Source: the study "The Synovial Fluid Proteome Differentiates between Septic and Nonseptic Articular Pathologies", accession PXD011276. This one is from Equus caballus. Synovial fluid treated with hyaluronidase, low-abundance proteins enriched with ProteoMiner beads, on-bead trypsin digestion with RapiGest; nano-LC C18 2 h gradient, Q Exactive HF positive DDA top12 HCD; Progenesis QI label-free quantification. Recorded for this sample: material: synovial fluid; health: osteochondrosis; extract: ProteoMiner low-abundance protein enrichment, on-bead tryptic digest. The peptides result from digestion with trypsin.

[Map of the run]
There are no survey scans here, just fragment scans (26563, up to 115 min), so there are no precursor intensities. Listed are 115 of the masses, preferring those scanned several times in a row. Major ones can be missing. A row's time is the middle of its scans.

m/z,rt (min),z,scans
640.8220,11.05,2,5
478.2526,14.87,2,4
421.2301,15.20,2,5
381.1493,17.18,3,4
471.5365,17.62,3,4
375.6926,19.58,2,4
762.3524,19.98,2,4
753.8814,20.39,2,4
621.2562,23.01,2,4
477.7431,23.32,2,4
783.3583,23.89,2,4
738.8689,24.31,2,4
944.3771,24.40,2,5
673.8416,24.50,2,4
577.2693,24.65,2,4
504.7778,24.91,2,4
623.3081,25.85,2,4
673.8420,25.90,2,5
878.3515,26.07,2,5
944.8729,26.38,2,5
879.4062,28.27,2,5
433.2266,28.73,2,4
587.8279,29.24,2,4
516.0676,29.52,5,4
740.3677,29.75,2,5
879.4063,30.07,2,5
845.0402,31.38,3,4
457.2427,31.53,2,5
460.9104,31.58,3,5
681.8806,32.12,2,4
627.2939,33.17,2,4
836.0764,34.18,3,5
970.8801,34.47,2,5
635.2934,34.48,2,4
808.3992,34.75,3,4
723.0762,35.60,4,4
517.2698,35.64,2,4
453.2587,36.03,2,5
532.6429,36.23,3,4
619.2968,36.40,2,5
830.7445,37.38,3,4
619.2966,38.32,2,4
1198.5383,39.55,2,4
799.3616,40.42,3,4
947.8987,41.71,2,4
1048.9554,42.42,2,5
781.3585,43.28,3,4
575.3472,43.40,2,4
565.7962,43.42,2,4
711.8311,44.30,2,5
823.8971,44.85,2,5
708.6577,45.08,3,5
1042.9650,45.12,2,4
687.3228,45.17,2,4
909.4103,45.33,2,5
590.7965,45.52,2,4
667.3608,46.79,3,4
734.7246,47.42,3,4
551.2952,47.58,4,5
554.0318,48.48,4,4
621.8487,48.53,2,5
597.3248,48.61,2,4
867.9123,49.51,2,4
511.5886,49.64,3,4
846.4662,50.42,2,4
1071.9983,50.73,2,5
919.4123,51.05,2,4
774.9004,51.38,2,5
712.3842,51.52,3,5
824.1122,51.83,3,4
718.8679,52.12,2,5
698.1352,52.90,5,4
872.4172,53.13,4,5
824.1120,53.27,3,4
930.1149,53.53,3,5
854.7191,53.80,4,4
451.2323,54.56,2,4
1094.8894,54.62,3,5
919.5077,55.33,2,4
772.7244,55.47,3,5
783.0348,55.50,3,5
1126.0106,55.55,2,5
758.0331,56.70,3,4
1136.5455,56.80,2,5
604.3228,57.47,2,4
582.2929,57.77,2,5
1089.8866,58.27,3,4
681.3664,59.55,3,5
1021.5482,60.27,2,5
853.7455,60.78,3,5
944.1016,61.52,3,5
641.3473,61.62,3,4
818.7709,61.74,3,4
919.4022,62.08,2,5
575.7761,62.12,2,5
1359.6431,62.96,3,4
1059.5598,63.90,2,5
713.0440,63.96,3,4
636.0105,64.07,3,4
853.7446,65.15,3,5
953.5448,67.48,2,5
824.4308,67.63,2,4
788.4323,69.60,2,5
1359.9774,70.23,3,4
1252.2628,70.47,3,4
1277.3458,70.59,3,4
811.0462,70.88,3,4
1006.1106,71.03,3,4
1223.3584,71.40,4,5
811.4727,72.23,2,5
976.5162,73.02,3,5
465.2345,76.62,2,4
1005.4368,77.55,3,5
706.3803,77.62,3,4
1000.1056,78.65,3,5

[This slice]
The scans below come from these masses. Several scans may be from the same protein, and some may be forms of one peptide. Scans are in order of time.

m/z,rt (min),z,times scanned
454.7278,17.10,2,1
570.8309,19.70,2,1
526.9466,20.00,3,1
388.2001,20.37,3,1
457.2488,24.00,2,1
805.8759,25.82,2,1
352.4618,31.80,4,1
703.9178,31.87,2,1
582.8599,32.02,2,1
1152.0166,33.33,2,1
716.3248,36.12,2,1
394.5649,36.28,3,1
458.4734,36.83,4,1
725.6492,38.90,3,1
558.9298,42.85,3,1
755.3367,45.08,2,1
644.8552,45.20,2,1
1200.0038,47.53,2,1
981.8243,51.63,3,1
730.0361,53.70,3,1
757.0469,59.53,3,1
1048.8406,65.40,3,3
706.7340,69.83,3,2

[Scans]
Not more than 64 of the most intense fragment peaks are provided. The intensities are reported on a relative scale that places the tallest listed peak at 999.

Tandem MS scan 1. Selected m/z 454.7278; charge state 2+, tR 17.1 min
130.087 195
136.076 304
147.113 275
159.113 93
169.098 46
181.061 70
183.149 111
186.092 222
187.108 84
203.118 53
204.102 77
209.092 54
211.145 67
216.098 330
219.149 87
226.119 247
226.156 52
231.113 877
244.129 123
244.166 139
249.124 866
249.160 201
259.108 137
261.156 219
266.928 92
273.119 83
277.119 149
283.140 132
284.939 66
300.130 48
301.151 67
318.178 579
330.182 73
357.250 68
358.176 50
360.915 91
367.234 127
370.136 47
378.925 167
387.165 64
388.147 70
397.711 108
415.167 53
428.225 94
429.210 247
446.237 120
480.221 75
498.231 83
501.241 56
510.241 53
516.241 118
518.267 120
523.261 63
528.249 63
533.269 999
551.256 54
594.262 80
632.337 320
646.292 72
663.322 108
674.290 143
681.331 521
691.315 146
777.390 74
Identified fragments:
533.269	y(5)
249.124	a(2)
318.178	y(3)
216.098	int. SQ
632.337	y(6)
147.113	y(1)
429.210	y(4)-NH3
261.156	y(2)
130.087	y(1)-NH3
277.119	b(2)
259.108	b(2)-H2O
244.129	y(2)-NH3
446.237	y(4)
516.241	y(5)-NH3
428.225	y(4)-H2O
159.113	int. VS-CO
187.108	int. VS
273.119	int. SQG
301.151	y(3)-NH3
387.165	int. SQGN
358.176	b(3)-H2O
300.130	int. QGN
169.098	int. VS-H2O
Putative peptide: EFVSQGNK
Certainty: confident
Other candidates: -
From: Complement C1r subcomponent (C1R, F6Z5L1)

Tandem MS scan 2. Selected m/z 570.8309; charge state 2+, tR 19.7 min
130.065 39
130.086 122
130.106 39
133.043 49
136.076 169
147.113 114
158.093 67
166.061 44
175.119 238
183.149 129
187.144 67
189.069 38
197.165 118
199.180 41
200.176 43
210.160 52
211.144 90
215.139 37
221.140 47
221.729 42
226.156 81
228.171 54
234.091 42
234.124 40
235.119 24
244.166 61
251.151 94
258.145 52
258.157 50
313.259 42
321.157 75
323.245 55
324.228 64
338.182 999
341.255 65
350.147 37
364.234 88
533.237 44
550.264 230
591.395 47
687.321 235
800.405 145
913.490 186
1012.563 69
Identified fragments:
338.182	y(2)
175.119	y(1)
687.321	y(5)
550.264	y(4)
913.490	y(7)
136.076	immonium Y
800.405	y(6)
251.151	int. IH
211.144	b(2)-NH3
364.234	int. IIH
321.157	y(2)-NH3
1012.563	y(8)
158.093	y(1)-NH3
341.255	b(3)
324.228	b(3)-NH3
323.245	b(3)-H2O
228.171	b(2)
210.160	b(2)-H2O
591.395	b(5)
533.237	y(4)-NH3
200.176	a(2)
313.259	a(3)
350.147	int. HPD
235.119	int. HP
Putative peptide: KVIIHPDYR
Certainty: confident
Other candidates: -
From: Complement C1r subcomponent (C1R, F6Z5L1)

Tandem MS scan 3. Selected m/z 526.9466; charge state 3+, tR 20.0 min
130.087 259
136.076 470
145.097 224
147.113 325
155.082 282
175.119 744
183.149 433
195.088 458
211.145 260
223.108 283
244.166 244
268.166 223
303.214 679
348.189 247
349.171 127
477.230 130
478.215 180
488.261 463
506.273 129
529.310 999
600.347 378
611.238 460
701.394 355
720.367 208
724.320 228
Identified fragments:
529.310	y(4)
175.119	y(1)
303.214	y(2)
488.261	b(5)-H2O
195.088	b(2)
183.149	int. PL-CO
600.347	y(5)
701.394	y(6)
155.082	int. GP
211.145	int. PL
268.166	int. GPL
720.367	b(7)
506.273	b(5)
Putative peptide: HGPLTVDGTTAPEKR
Certainty: confident
Other candidates: -
From: Tenascin XB (TNXB, A0A9L0RCA7)

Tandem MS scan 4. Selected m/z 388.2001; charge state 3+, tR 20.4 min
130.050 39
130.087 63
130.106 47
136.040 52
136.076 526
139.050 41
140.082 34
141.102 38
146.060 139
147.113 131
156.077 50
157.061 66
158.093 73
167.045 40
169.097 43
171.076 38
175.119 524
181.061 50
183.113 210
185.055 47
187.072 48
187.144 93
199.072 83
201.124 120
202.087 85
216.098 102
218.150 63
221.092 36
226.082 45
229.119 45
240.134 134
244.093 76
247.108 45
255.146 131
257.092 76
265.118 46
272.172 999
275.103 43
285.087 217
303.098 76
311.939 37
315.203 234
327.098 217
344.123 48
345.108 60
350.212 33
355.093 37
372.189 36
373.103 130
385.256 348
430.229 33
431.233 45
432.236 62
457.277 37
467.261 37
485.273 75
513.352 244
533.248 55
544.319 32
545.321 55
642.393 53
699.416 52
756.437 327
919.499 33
Identified fragments:
272.172	y(2)
136.076	immonium Y
175.119	y(1)
385.256	y(3)
756.437	y(7)
513.352	y(4)
255.146	y(2)-NH3
216.098	a(2)
244.093	b(2)
158.093	y(1)-NH3
642.393	y(5)
699.416	y(6)
187.072	int. GE
226.082	b(2)-H2O
221.092	int. YG
372.189	int. GGEK
350.212	y(6)²⁺
919.499	y(8)
Putative peptide: NEYGGEKIPR
Certainty: confident
Other candidates: -
From: Complement C1r subcomponent (C1R, F6Z5L1)

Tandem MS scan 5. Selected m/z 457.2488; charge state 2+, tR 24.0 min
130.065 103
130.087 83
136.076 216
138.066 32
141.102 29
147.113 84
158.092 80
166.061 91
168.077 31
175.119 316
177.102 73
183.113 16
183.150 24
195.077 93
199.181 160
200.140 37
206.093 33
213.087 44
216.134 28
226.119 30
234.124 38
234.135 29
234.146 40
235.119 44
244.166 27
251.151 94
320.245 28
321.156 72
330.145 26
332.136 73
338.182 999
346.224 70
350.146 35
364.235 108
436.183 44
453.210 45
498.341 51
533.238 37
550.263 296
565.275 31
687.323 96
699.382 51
Relative to scan 2, this peptide measures about 227.16 Da lighter. Recurring here: scan 2's y(1), y(2), y(4) and y(5). Shifted by that mass: that scan's b(5) to 364.235 (b(3) here).
Identified fragments:
338.182	y(2)
175.119	y(1)
550.263	y(4)
136.076	immonium Y
199.181	a(2)
364.235	b(3)
687.323	y(5)
251.151	int. IH
158.092	y(1)-NH3
321.156	y(2)-NH3
346.224	b(3)-H2O
453.210	y(3)
436.183	y(3)-NH3
235.119	int. HP
213.087	int. PD
533.238	y(4)-NH3
350.146	int. HPD
Putative peptide: IIHPDYR
Certainty: confident
Other candidates: -
From: Complement C1r subcomponent (C1R, F6Z5L1)

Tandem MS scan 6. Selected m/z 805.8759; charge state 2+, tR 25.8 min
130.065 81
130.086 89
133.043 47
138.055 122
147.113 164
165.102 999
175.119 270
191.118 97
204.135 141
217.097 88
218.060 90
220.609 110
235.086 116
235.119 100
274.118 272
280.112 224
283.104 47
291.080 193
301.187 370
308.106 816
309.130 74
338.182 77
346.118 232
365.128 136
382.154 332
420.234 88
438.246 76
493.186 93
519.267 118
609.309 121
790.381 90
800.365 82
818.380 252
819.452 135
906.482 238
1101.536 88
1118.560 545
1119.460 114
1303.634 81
Identified fragments:
308.106	b(2)
1118.560	y(11)
301.187	y(3)
906.482	y(9)
346.118	int. C(cam)GQ
280.112	a(2)
147.113	y(1)
204.135	y(2)
365.128	b(3)
819.452	y(8)
609.309	y(6)
519.267	int. PLGNH
235.119	int. HP
493.186	b(4)
218.060	int. C(cam)G
130.086	y(1)-NH3
1101.536	y(11)-NH3
420.234	y(4)-H2O
1303.634	y(13)
438.246	y(4)
309.130	int. GNH
133.043	immonium C(cam)
Putative peptide: FC(cam)GQPDSPLGNHPGK
Certainty: confident
Other candidates: -
From: Complement C1r subcomponent (C1R, F6Z5L1)

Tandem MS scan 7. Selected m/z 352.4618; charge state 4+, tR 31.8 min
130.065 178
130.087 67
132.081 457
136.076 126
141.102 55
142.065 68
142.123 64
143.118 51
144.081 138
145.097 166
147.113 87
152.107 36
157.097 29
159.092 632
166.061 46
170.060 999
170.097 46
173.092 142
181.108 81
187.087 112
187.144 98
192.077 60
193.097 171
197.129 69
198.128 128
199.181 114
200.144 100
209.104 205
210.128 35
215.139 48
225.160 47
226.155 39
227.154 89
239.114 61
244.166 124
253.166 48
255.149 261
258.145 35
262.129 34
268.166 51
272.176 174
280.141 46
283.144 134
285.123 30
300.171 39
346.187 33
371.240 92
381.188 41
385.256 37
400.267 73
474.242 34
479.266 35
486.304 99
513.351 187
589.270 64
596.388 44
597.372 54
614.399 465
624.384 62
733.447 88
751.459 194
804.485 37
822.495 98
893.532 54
Identified fragments:
159.092	immonium W
614.399	y(5)
751.459	y(6)
513.351	y(4)
272.176	a(2)
244.166	y(2)
822.495	y(7)
371.240	int. TLR
733.447	y(6)-H2O
147.113	y(1)
400.267	y(3)
130.087	y(1)-NH3
597.372	y(5)-NH3
893.532	y(8)
280.141	int. AAH
596.388	y(5)-H2O
381.188	int. TAAH
226.155	y(2)-H2O
300.171	b(2)
385.256	a(3)
804.485	y(7)-H2O
Putative peptide: WILTAAHTLRPK
Certainty: confident
Other candidates: -
From: Complement C1r subcomponent (C1R, F6Z5L1)

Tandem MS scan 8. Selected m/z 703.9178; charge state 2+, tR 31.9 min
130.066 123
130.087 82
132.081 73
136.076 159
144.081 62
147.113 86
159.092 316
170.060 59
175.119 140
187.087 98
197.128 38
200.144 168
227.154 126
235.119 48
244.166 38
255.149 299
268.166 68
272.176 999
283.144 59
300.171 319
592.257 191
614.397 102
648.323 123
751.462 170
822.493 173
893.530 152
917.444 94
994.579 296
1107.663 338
The same neutral mass as scan 7, at another charge and at about the same time. Recurring here: scan 7's b(2), y(1), y(2), y(5), y(6), y(7) and y(8).
Identified fragments:
272.176	a(2)
1107.663	y(10)
300.171	b(2)
159.092	immonium W
994.579	y(9)
822.493	y(7)
751.462	y(6)
893.530	y(8)
614.397	y(5)
147.113	y(1)
130.087	y(1)-NH3
244.166	y(2)
Putative peptide: WILTAAHTLRPK
Certainty: confident
Other candidates: -
From: Complement C1r subcomponent (C1R, F6Z5L1)

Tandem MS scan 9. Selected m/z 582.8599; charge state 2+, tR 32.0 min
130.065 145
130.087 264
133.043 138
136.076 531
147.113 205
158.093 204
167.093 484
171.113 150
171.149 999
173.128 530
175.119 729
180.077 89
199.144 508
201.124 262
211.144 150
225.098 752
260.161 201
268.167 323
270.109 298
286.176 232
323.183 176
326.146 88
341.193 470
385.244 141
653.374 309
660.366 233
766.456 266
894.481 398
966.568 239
Identified fragments:
171.149	a(2)
173.128	int. SI-CO
199.144	b(2)
341.193	y(2)
268.167	b(3)-H2O
653.374	y(5)
766.456	y(6)
130.087	y(1)-NH3
201.124	int. SI
966.568	y(8)
286.176	b(3)
147.113	y(1)
323.183	y(2)-H2O
385.244	int. SILA
Putative peptide: VVSILAIQH(cam)K
Certainty: fairly confident
Other candidates: -
From: Immunoglobulin heavy constant mu (IGHM, A0A5F5PLA4)

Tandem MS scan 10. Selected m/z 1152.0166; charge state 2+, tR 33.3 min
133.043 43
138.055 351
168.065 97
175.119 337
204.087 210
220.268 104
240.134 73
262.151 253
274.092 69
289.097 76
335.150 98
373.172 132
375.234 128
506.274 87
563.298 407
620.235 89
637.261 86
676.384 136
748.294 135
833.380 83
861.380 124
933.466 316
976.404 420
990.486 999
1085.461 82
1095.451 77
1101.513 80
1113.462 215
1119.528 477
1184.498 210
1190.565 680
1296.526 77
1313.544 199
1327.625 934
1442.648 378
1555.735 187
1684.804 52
Identified fragments:
990.486	y(9)
1327.625	y(12)
1190.565	y(11)
1119.528	y(10)
976.404	b(8)
563.298	y(5)
1442.648	y(13)
175.119	y(1)
933.466	y(8)
262.151	y(2)
1113.462	b(9)
1184.498	b(10)
1313.544	b(11)
1555.735	y(14)
676.384	y(6)
748.294	b(6)
373.172	b(3)
375.234	y(3)
861.380	b(7)
620.235	b(5)
506.274	y(4)
833.380	a(7)
1085.461	a(9)
1101.513	y(10)-H2O
1095.451	b(9)-H2O
1296.526	b(11)-NH3
289.097	int. C(cam)Q
240.134	b(2)-H2O
133.043	immonium C(cam)
Putative peptide: KEDSC(cam)QLDHAEGPC(cam)LGMISR
Certainty: confident
Other candidates: -
From: Protein AMBP (AMBP, A0A5F5PEG5)

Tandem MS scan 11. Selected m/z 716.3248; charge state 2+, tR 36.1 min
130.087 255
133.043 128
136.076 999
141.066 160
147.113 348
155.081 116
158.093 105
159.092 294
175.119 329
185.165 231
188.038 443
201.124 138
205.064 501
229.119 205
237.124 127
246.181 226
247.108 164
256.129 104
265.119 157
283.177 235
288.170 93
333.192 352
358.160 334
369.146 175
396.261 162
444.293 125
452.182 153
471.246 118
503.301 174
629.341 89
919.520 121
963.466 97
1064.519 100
Identified fragments:
136.076	immonium Y
205.064	b(2)
333.192	y(2)
147.113	y(1)
159.092	immonium W
130.087	y(1)-NH3
503.301	y(4)
247.108	int. YT-H2O
141.066	b(2)-CH4SO
265.119	int. YT
133.043	immonium C(cam)
237.124	int. YT-CO
1064.519	y(9)
963.466	y(8)
Putative peptide: GM(ox)YTC(cam)TAQGIWK
Certainty: confident
Other candidates: -
From: Complement C1r subcomponent (C1R, F6Z5L1)

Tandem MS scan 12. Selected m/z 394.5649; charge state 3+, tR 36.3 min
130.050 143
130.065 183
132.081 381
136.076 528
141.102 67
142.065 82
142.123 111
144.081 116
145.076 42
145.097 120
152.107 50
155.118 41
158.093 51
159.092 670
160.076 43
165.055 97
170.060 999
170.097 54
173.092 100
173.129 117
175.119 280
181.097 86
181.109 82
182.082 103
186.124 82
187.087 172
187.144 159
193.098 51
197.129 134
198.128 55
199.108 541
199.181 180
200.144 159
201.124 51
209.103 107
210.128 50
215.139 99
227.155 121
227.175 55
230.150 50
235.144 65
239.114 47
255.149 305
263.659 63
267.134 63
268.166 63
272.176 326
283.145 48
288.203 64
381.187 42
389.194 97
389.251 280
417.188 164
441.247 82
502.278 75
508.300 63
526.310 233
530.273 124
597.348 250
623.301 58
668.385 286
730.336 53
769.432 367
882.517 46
Against scan 7, the neutral mass is about 225.15 Da lighter. Shifted by that mass: that scan's y(3) to 175.119 (y(1) here), y(4) to 288.203 (y(2) here), y(5) to 389.251 (y(3) here), y(6) to 526.310 (y(4) here), y(7) to 597.348 (y(5) here).
Identified fragments:
159.092	immonium W
769.432	y(7)
272.176	a(2)
668.385	y(6)
389.251	y(3)
175.119	y(1)
597.348	y(5)
526.310	y(4)
186.124	y(3)-H2O²⁺
288.203	y(2)
263.659	y(4)²⁺
508.300	y(4)-H2O
158.093	y(1)-NH3
882.517	y(8)
381.187	int. TAAH
Putative peptide: WILTAAHTLR
Certainty: confident
Other candidates: -
From: Complement C1r subcomponent (C1R, F6Z5L1)

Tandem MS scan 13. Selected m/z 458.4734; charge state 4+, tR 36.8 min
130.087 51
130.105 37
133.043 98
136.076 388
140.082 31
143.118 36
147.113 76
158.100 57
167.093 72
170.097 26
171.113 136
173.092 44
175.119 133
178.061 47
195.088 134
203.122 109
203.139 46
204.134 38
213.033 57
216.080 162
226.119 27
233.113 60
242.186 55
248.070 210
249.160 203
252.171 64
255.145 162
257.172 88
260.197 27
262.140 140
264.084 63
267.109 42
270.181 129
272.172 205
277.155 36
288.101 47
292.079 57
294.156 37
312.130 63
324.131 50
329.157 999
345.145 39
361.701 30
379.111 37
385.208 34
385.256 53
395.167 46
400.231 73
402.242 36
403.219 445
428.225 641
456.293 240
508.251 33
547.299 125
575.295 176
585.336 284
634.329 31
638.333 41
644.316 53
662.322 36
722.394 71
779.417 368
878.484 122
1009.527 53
Identified fragments:
329.157	b(3)
428.225	b(4)
779.417	y(7)
585.336	y(5)
456.293	y(4)
248.070	int. SC(cam)
272.172	y(2)
575.295	b(5)
255.145	y(2)-NH3
195.088	int. GH
175.119	y(1)
547.299	a(5)
878.484	y(8)
133.043	immonium C(cam)
400.231	a(4)
167.093	int. GH-CO
722.394	y(6)
312.130	b(3)-NH3
264.084	int. C(cam)M-CO
292.079	int. C(cam)M
1009.527	y(9)
385.256	y(3)
644.316	b(6)-H2O
324.131	int. GHE
395.167	int. GHEA
267.109	int. HE
294.156	int. VGH
379.111	int. SC(cam)M
662.322	b(6)
634.329	a(6)
361.701	y(6)²⁺
Putative peptide: RGDVFSC(cam)MVGHEALPR
Certainty: confident
Other candidates: -
From: Ig-like domain-containing protein (H9GZV1)

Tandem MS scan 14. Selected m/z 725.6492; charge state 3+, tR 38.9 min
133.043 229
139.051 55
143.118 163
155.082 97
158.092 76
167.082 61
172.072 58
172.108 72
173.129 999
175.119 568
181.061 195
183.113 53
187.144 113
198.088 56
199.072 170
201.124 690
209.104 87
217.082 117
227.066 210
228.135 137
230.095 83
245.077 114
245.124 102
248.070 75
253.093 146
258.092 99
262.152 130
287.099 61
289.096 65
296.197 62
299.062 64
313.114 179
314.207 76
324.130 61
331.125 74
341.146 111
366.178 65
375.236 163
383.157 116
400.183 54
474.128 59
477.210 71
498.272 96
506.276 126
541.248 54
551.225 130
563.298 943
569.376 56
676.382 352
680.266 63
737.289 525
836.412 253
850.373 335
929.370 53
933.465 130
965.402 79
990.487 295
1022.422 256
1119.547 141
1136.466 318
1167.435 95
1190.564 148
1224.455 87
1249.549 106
Compared with scan 10, the neutral mass is about 128.09 Da lighter. Shared peaks include scan 10's y(2), y(3), y(4), y(5), y(6), y(8), y(9) and y(11). Moved by the same mass: scan 10's b(3) to 245.077 (b(2) here).
Identified fragments:
563.298	y(5)
175.119	y(1)
676.382	y(6)
990.487	y(9)
836.412	y(7)
133.043	immonium C(cam)
227.066	b(2)-H2O
375.236	y(3)
1190.564	y(11)
933.465	y(8)
262.152	y(2)
506.276	y(4)
217.082	a(2)
245.077	b(2)
245.124	y(2)-NH3
1167.435	b(10)-H2O
1224.455	b(11)-H2O
158.092	y(1)-NH3
366.178	int. LDH
324.130	int. DHA
474.128	b(4)-H2O
Putative peptide: EDSC(cam)QLDHAEGPC(cam)LGMISR
Certainty: confident
Other candidates: -
From: Protein AMBP (AMBP, A0A5F5PEG5)
Likely co-fragmented peptide: SLLNGDIGEC(cam)TDR [z=2] - b(2) 201.124, b(3) 314.207, y(4) 551.225, y(5) 680.266, y(6) 737.289, y(7) 850.373, y(8) 965.402, y(9) 1022.422, y(10) 1136.466, y(11) 1249.549

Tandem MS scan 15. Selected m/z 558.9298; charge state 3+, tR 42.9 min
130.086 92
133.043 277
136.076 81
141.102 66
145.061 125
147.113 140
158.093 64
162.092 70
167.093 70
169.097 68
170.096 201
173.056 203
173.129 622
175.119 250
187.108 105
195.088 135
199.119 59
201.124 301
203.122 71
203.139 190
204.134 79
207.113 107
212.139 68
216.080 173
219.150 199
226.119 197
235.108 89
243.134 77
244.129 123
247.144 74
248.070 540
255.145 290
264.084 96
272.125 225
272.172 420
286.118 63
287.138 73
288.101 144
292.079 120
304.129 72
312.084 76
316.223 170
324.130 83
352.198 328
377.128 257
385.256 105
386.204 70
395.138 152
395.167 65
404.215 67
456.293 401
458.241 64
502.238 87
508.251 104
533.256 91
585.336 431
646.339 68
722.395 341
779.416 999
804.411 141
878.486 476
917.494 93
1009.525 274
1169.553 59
Compared with scan 13, this peptide measures about 156.10 Da lighter. Shared peaks include scan 13's y(2), y(3), y(4), y(5), y(6), y(7), y(8) and y(9). Shifted by that mass: scan 13's b(3) to 173.056 (b(2) here), b(4) to 272.125 (b(3) here).
Identified fragments:
779.416	y(7)
248.070	int. SC(cam)
878.486	y(8)
585.336	y(5)
272.172	y(2)
456.293	y(4)
722.395	y(6)
255.145	y(2)-NH3
133.043	immonium C(cam)
1009.525	y(9)
377.128	int. FSC(cam)-H2O
175.119	y(1)
272.125	b(3)
173.056	b(2)
219.150	int. VF-CO
395.138	int. FSC(cam)
195.088	int. GH
145.061	a(2)
244.129	a(3)
292.079	int. C(cam)M
207.113	int. FS-CO
385.256	y(3)
264.084	int. C(cam)M-CO
235.108	int. FS
324.130	int. GHE
247.144	int. VF
167.093	int. GH-CO
395.167	int. GHEA
158.093	y(1)-NH3
1169.553	y(10)
Putative peptide: GDVFSC(cam)MVGHEALPR
Certainty: confident
Other candidates: -
From: Ig-like domain-containing protein (H9GZV1)

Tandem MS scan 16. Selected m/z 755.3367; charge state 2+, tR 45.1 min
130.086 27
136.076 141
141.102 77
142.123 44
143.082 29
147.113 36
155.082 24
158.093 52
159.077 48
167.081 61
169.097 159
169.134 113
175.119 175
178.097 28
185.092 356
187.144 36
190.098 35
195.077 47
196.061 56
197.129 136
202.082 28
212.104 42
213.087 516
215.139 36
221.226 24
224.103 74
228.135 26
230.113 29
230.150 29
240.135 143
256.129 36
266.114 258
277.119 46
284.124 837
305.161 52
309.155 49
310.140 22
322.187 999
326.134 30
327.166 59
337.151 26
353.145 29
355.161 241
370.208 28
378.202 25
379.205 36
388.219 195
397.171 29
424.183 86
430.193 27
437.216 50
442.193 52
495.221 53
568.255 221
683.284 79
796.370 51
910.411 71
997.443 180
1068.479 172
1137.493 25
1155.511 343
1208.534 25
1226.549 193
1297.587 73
Identified fragments:
322.187	y(2)
284.124	b(3)
213.087	b(2)
185.092	a(2)
1155.511	y(10)
266.114	b(3)-H2O
355.161	b(4)
568.255	y(4)
1226.549	y(11)
997.443	y(8)
175.119	y(1)
1068.479	y(9)
169.097	int. PA
240.135	int. PAA
424.183	b(5)-H2O
683.284	y(5)
141.102	int. PA-CO
1297.587	y(12)
910.411	y(7)
327.166	a(4)
495.221	b(6)-H2O
305.161	y(2)-NH3
158.093	y(1)-NH3
442.193	b(5)
796.370	y(6)
437.216	y(3)
159.077	int. AS
195.077	b(2)-H2O
212.104	int. AAS-H2O
256.129	a(3)
230.113	int. AAS
143.082	int. AA
202.082	int. SN
430.193	int. SNLD
337.151	b(4)-H2O
228.135	int. NL
1208.534	y(11)-H2O
1137.493	y(10)-H2O
Putative peptide: DPAASASNLDMDFR
Certainty: confident
Other candidates: -
From: Phospholipid transfer protein (PLTP, F7CR03)

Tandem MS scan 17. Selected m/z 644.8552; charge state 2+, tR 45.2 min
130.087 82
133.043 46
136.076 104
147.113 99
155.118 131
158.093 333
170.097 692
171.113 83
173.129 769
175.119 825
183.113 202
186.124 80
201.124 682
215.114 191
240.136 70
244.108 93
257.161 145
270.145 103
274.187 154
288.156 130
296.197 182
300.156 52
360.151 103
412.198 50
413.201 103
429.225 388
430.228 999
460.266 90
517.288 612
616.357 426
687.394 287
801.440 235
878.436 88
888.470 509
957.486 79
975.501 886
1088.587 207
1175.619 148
Identified fragments:
975.501	y(9)
175.119	y(1)
173.129	a(2)
201.124	b(2)
517.288	y(4)
888.470	y(8)
616.357	y(5)
158.093	y(1)-NH3
687.394	y(6)
801.440	y(7)
1088.587	y(10)
183.113	b(2)-H2O
296.197	b(3)-H2O
274.187	y(2)
1175.619	y(11)
257.161	y(2)-NH3
288.156	int. SLS
360.151	int. SSNA
270.145	int. SLS-H2O
244.108	int. GW
460.266	y(3)
171.113	int. AV
957.486	y(9)-H2O
Putative peptide: LSLSSNAVGWVR
Certainty: confident
Other candidates: -
From: a variant or close relative of Immunoglobulin heavy constant mu (IGHM, A0A5F5PLA4)

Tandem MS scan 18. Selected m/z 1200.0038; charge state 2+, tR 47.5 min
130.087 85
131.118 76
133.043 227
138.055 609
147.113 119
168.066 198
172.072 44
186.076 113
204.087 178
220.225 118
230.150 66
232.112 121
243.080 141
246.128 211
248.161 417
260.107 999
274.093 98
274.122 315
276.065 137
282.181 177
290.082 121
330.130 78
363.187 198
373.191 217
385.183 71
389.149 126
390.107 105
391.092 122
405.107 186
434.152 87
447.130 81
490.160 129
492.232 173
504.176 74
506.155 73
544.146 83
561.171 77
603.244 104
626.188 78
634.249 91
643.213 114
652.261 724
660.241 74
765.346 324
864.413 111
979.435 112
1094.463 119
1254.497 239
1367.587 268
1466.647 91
Identified fragments:
260.107	b(2)
652.261	y(5)
248.161	y(2)
765.346	y(6)
274.122	int. C(cam)I
1367.587	y(11)
1254.497	y(10)
133.043	immonium C(cam)
373.191	b(3)
246.128	int. C(cam)I-CO
363.187	y(3)
405.107	int. C(cam)ED
492.232	y(4)
276.065	int. C(cam)D
490.160	int. C(cam)DDV
389.149	int. IC(cam)D
391.092	int. C(cam)DD
232.112	a(2)
290.082	int. C(cam)E
147.113	y(1)
1094.463	y(9)
979.435	y(8)
864.413	y(7)
390.107	int. C(cam)DN
634.249	y(5)-H2O
1466.647	y(12)
434.152	int. C(cam)IC(cam)
130.087	y(1)-NH3
447.130	int. C(cam)DNG
330.130	int. DDV
504.176	int. LC(cam)DD
506.155	int. C(cam)EDT
385.183	int. NGNV
230.150	y(2)-H2O
172.072	int. NG
Putative peptide: VC(cam)IC(cam)DNGNVLC(cam)DDVIC(cam)EDTK
Certainty: confident
Other candidates: -
From: Collagen type I alpha 1 chain (COL1A1, A0A9L0RB71)

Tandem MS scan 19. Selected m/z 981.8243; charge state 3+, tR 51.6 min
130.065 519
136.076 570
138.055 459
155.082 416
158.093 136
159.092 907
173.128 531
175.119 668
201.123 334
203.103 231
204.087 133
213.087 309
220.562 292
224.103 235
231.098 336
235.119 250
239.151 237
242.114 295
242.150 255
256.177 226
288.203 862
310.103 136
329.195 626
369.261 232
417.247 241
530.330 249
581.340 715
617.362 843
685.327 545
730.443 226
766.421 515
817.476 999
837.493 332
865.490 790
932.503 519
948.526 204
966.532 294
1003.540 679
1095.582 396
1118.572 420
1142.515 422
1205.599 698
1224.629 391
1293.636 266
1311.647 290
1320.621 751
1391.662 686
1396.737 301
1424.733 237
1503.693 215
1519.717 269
Identified fragments:
817.476	y(7)
288.203	y(2)
617.362	y(5)
865.490	b(8)
1320.621	y(12)
581.340	b(5)
1205.599	y(11)
1391.662	y(13)
1003.540	y(9)
175.119	y(1)
173.128	int. VT-CO
932.503	y(8)
766.421	b(7)
1118.572	y(10)
1095.582	b(10)
1224.629	b(11)
231.098	int. TE
201.123	int. VT
837.493	a(8)
213.087	int. PD
1396.737	a(13)
966.532	b(9)
1311.647	b(12)
1519.717	y(14)
1293.636	b(12)-H2O
242.150	int. LQ
530.330	y(4)
417.247	y(3)
239.151	b(2)-NH3
1424.733	b(13)
369.261	b(3)
203.103	int. TE-CO
256.177	b(2)
730.443	y(6)
948.526	b(9)-H2O
158.093	y(1)-NH3
Putative peptide: VRLPDGQVTEESLQADSDADSISLELR
Certainty: confident
Other candidates: -
From: Out at first protein homolog (OAF, F6TA04)

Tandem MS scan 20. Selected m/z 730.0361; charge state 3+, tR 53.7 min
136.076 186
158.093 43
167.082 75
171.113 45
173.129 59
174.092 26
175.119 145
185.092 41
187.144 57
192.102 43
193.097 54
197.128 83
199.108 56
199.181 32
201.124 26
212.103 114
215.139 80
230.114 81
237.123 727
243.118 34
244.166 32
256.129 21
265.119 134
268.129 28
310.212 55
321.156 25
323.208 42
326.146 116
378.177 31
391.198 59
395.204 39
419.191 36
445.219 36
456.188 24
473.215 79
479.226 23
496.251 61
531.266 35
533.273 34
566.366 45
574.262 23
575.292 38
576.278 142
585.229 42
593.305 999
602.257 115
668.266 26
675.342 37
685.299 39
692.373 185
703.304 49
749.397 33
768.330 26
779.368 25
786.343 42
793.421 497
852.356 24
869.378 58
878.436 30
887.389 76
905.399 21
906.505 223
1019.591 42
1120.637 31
Identified fragments:
593.305	y(5)
237.123	a(2)
793.421	y(7)
906.505	y(8)
136.076	immonium Y
692.373	y(6)
175.119	y(1)
576.278	y(5)-NH3
265.119	b(2)
326.146	int. PNN
602.257	int. PNNFE
212.103	int. PN
197.128	int. VP
215.139	int. TL
473.215	int. PNNF
496.251	y(4)
173.129	int. TV-CO
187.144	int. TL-CO
199.108	int. PT
703.304	int. PNNFET
171.113	int. PT-CO
158.093	y(1)-NH3
1019.591	y(9)
395.204	y(3)
575.292	y(5)-H2O
675.342	y(6)-NH3
419.191	int. PTGY
378.177	y(3)-NH3
1120.637	y(10)
201.124	int. TV
321.156	y(2)-NH3
479.226	y(4)-NH3
256.129	int. PTG
Putative peptide: TYPNNFETTTLITVPTGYR
Certainty: confident
Other candidates: -
From: Complement C1r subcomponent (C1R, F6Z5L1)

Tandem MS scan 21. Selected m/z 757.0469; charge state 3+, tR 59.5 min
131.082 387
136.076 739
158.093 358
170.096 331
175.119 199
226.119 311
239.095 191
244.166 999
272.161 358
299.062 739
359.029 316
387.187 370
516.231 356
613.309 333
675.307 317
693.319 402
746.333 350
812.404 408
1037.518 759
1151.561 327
Identified fragments:
244.166	a(2)
1037.518	y(8)
136.076	immonium Y
812.404	y(6)
131.082	a(1)
387.187	b(3)
158.093	y(1)-NH3
272.161	b(2)
516.231	b(4)
746.333	b(6)-H2O
613.309	y(4)
1151.561	y(9)
226.119	int. PQ
175.119	y(1)
Putative peptide: (cam)-TLDEFTILQNPQAQYQFR
Certainty: tentative
Other candidates: -
From: Complement C1r subcomponent (C1R, F6Z5L1), if the peptide is right

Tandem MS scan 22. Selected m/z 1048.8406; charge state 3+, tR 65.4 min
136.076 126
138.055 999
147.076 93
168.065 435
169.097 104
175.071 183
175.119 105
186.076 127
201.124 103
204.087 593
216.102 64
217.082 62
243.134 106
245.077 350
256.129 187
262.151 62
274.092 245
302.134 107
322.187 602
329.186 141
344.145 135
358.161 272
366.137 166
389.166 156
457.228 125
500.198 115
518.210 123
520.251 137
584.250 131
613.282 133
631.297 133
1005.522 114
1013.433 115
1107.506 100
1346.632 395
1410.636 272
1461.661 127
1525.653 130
Identified fragments:
322.187	y(2)
1346.632	y(13)-CH4SO
1410.636	y(13)
358.161	int. DEL
256.129	b(3)-H2O
175.071	b(2)
389.166	b(4)
520.251	y(4)-CH4SO
344.145	int. VDE
613.282	b(6)-H2O
631.297	b(6)
584.250	y(4)
1525.653	y(14)
1461.661	y(14)-CH4SO
136.076	immonium Y
457.228	int. VDEL
518.210	b(5)
500.198	b(5)-H2O
1013.433	y(8)
302.134	int. SVD
175.119	y(1)
1107.506	y(10)-CH4SO
147.076	a(2)
Putative peptide: SSVDELVGIDYSLLKDPAASASNLDM(ox)DFR
Certainty: fairly confident
Other candidates: -
From: Phospholipid transfer protein (PLTP, F7CR03)

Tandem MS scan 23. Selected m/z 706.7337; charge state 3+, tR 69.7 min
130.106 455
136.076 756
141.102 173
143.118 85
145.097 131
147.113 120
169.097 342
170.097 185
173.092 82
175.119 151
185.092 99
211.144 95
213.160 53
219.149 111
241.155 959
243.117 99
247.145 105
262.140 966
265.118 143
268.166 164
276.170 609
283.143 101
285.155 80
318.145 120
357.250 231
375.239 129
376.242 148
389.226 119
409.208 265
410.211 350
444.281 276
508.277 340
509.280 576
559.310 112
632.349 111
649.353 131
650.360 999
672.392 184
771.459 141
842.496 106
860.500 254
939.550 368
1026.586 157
Identified fragments:
136.076	immonium Y
939.550	y(9)
444.281	y(4)
357.250	y(3)
672.392	y(6)
268.166	int. PAV
1026.586	y(10)
771.459	y(7)
145.097	a(2)
318.145	b(3)-H2O
147.113	y(1)
559.310	y(5)
842.496	y(8)
173.092	b(2)
285.155	int. GNI
Putative peptide: ATYFGNIVLLSPAVIDSPLK
Certainty: confident
Other candidates: -
From: Phospholipid transfer protein (PLTP, F7CR03)

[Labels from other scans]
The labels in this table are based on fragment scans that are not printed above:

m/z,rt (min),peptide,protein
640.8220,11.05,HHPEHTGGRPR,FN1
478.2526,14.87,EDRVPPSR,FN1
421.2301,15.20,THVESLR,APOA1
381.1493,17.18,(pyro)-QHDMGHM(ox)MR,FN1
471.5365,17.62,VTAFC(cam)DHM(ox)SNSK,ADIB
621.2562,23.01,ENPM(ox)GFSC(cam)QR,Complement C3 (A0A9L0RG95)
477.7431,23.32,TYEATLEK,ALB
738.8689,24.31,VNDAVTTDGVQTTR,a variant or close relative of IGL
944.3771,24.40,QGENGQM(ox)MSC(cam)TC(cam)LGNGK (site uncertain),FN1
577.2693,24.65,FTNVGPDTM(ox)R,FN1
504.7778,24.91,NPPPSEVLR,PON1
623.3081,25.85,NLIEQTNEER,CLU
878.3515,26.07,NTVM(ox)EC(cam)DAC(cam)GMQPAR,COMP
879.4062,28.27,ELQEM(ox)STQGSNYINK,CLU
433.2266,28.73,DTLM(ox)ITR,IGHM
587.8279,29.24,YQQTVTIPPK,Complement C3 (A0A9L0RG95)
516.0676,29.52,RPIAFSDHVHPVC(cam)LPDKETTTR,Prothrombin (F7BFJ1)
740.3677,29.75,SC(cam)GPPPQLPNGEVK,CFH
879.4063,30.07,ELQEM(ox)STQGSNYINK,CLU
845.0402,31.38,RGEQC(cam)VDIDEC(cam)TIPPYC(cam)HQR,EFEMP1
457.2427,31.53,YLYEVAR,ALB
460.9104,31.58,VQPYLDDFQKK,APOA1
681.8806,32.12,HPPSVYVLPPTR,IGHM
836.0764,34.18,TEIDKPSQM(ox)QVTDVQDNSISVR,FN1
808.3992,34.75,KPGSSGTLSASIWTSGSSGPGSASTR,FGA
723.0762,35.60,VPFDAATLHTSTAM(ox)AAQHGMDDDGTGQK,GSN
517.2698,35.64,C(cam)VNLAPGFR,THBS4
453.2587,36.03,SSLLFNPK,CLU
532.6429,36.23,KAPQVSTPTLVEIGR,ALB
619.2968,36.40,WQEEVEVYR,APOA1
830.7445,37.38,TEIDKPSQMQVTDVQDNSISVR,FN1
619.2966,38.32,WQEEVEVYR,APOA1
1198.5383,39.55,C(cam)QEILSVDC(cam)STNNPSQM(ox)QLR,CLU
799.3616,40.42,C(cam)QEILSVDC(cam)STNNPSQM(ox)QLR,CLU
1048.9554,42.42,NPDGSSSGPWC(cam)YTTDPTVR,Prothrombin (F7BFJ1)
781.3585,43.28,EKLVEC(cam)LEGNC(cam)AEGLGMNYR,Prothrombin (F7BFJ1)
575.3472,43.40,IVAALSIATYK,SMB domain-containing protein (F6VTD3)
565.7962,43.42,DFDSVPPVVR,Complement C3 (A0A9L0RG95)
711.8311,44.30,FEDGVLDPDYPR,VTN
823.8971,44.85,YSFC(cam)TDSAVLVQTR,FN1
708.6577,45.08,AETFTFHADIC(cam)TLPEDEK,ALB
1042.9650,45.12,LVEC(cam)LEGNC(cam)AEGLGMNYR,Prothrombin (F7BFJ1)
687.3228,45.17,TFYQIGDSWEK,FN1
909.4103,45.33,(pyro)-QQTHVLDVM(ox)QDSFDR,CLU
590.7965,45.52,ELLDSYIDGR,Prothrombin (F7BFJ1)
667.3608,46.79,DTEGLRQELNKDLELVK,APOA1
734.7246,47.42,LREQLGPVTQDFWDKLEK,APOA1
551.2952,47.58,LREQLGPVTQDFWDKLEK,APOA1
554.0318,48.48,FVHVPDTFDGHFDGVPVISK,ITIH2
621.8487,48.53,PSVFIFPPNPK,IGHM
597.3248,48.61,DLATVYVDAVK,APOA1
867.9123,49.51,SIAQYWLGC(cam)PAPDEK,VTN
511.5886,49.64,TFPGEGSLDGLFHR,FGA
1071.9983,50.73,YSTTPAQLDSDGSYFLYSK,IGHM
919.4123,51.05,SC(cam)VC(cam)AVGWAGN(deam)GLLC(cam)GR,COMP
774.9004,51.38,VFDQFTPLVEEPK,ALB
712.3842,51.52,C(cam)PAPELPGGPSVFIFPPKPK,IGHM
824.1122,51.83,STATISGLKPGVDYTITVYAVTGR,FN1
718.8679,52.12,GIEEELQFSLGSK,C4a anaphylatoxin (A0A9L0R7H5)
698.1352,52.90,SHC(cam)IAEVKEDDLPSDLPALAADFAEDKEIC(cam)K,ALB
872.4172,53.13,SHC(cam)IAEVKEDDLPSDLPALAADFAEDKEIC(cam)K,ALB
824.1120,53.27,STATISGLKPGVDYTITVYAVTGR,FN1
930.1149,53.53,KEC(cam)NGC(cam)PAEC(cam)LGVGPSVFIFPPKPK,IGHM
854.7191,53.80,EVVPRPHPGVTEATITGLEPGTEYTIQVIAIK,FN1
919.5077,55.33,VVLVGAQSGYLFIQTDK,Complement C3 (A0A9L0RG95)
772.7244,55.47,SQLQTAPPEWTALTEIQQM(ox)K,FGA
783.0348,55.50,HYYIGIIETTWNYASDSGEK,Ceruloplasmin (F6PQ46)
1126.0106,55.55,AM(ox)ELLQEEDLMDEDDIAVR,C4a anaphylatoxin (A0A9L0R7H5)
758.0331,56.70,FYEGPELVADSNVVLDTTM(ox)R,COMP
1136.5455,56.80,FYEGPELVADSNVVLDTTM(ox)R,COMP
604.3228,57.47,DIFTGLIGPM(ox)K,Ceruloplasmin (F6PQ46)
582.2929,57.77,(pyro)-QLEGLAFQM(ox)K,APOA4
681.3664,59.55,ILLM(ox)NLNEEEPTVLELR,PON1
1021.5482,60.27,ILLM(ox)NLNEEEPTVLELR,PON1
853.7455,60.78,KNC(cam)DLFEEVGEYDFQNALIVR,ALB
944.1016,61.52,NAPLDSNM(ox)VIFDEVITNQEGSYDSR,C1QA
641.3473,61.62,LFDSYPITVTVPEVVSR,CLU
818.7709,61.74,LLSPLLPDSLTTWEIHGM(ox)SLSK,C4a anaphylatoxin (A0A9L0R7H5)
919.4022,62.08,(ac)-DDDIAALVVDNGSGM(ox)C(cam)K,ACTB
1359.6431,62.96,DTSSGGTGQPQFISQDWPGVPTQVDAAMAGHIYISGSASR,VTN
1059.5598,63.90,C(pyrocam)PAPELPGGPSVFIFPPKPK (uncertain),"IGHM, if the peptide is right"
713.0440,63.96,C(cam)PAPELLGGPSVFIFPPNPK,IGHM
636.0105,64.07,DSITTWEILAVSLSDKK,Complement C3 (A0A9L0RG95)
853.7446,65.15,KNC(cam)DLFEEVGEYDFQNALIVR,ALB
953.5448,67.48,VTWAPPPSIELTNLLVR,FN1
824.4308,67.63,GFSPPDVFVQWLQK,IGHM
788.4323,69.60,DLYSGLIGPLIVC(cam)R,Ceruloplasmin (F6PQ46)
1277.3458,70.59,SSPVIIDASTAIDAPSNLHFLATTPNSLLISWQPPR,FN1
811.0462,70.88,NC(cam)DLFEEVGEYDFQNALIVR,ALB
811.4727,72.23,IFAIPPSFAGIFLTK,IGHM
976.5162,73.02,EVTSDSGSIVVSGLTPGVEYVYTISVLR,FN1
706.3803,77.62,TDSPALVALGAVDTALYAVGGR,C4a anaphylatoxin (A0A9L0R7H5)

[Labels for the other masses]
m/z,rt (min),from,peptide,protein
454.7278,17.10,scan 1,EFVSQGNK,C1R
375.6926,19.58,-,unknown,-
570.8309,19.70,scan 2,KVIIHPDYR,C1R
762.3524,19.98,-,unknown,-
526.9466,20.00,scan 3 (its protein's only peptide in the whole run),HGPLTVDGTTAPEKR,TNXB (rests on one peptide)
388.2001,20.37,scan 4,NEYGGEKIPR,C1R
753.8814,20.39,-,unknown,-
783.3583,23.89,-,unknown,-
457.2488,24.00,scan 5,IIHPDYR,C1R
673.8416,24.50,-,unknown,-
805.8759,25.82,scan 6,FC(cam)GQPDSPLGNHPGK,C1R
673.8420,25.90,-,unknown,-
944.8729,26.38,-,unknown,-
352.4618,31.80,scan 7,WILTAAHTLRPK,C1R
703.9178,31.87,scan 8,WILTAAHTLRPK,C1R
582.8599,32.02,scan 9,VVSILAIQH(cam)K,IGHM
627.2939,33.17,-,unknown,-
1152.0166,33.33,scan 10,KEDSC(cam)QLDHAEGPC(cam)LGMISR,AMBP
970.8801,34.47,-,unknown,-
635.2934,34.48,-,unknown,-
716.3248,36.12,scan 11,GM(ox)YTC(cam)TAQGIWK,C1R
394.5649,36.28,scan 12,WILTAAHTLR,C1R
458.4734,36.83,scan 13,RGDVFSC(cam)MVGHEALPR,Ig-like domain-containing protein (H9GZV1)
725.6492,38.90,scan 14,EDSC(cam)QLDHAEGPC(cam)LGMISR,AMBP
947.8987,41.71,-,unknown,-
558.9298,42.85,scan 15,GDVFSC(cam)MVGHEALPR,Ig-like domain-containing protein (H9GZV1)
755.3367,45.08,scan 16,DPAASASNLDMDFR,PLTP
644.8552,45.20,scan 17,LSLSSNAVGWVR,a variant or close relative of IGHM
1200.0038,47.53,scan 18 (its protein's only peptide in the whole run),VC(cam)IC(cam)DNGNVLC(cam)DDVIC(cam)EDTK,COL1A1 (rests on one peptide)
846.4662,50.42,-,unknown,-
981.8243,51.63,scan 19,VRLPDGQVTEESLQADSDADSISLELR,OAF
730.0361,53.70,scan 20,TYPNNFETTTLITVPTGYR,C1R
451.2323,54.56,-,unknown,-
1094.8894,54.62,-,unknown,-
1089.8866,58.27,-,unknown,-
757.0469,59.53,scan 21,(cam)-TLDEFTILQNPQAQYQFR (only a guess),"C1R, if the peptide is right"
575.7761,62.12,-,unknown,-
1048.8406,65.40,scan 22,SSVDELVGIDYSLLKDPAASASNLDM(ox)DFR,PLTP
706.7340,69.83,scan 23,ATYFGNIVLLSPAVIDSPLK,PLTP
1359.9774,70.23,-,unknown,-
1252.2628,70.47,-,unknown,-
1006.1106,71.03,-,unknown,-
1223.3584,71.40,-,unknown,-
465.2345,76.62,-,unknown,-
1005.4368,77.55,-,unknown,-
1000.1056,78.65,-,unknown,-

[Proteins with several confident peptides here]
- Scans 1, 2, 4, 5, 6, 7, 8, 11, 12 and 20: 9 peptides of Complement C1r subcomponent (C1R, F6Z5L1). These scans cover residues 38-56, 89-103, 105-112, 426-447, 497-508 and 540-548 of its 706 residues. Scan 21 may belong here too.
- Scans 9 and 17: 2 peptides of Immunoglobulin heavy constant mu (IGHM, A0A5F5PLA4) or of its close relatives.
- Scans 10 and 14: 2 peptides of Protein AMBP (AMBP, A0A5F5PEG5). These scans cover residues 227-246 of its 352 residues.
- Scans 13 and 15: 2 peptides of Ig-like domain-containing protein (H9GZV1). These scans cover residues 316-331 of its 362 residues.
- Scans 16, 22 and 23: 3 peptides of Phospholipid transfer protein (PLTP, F7CR03). These scans cover residues 258-286 and 356-375 of its 547 residues.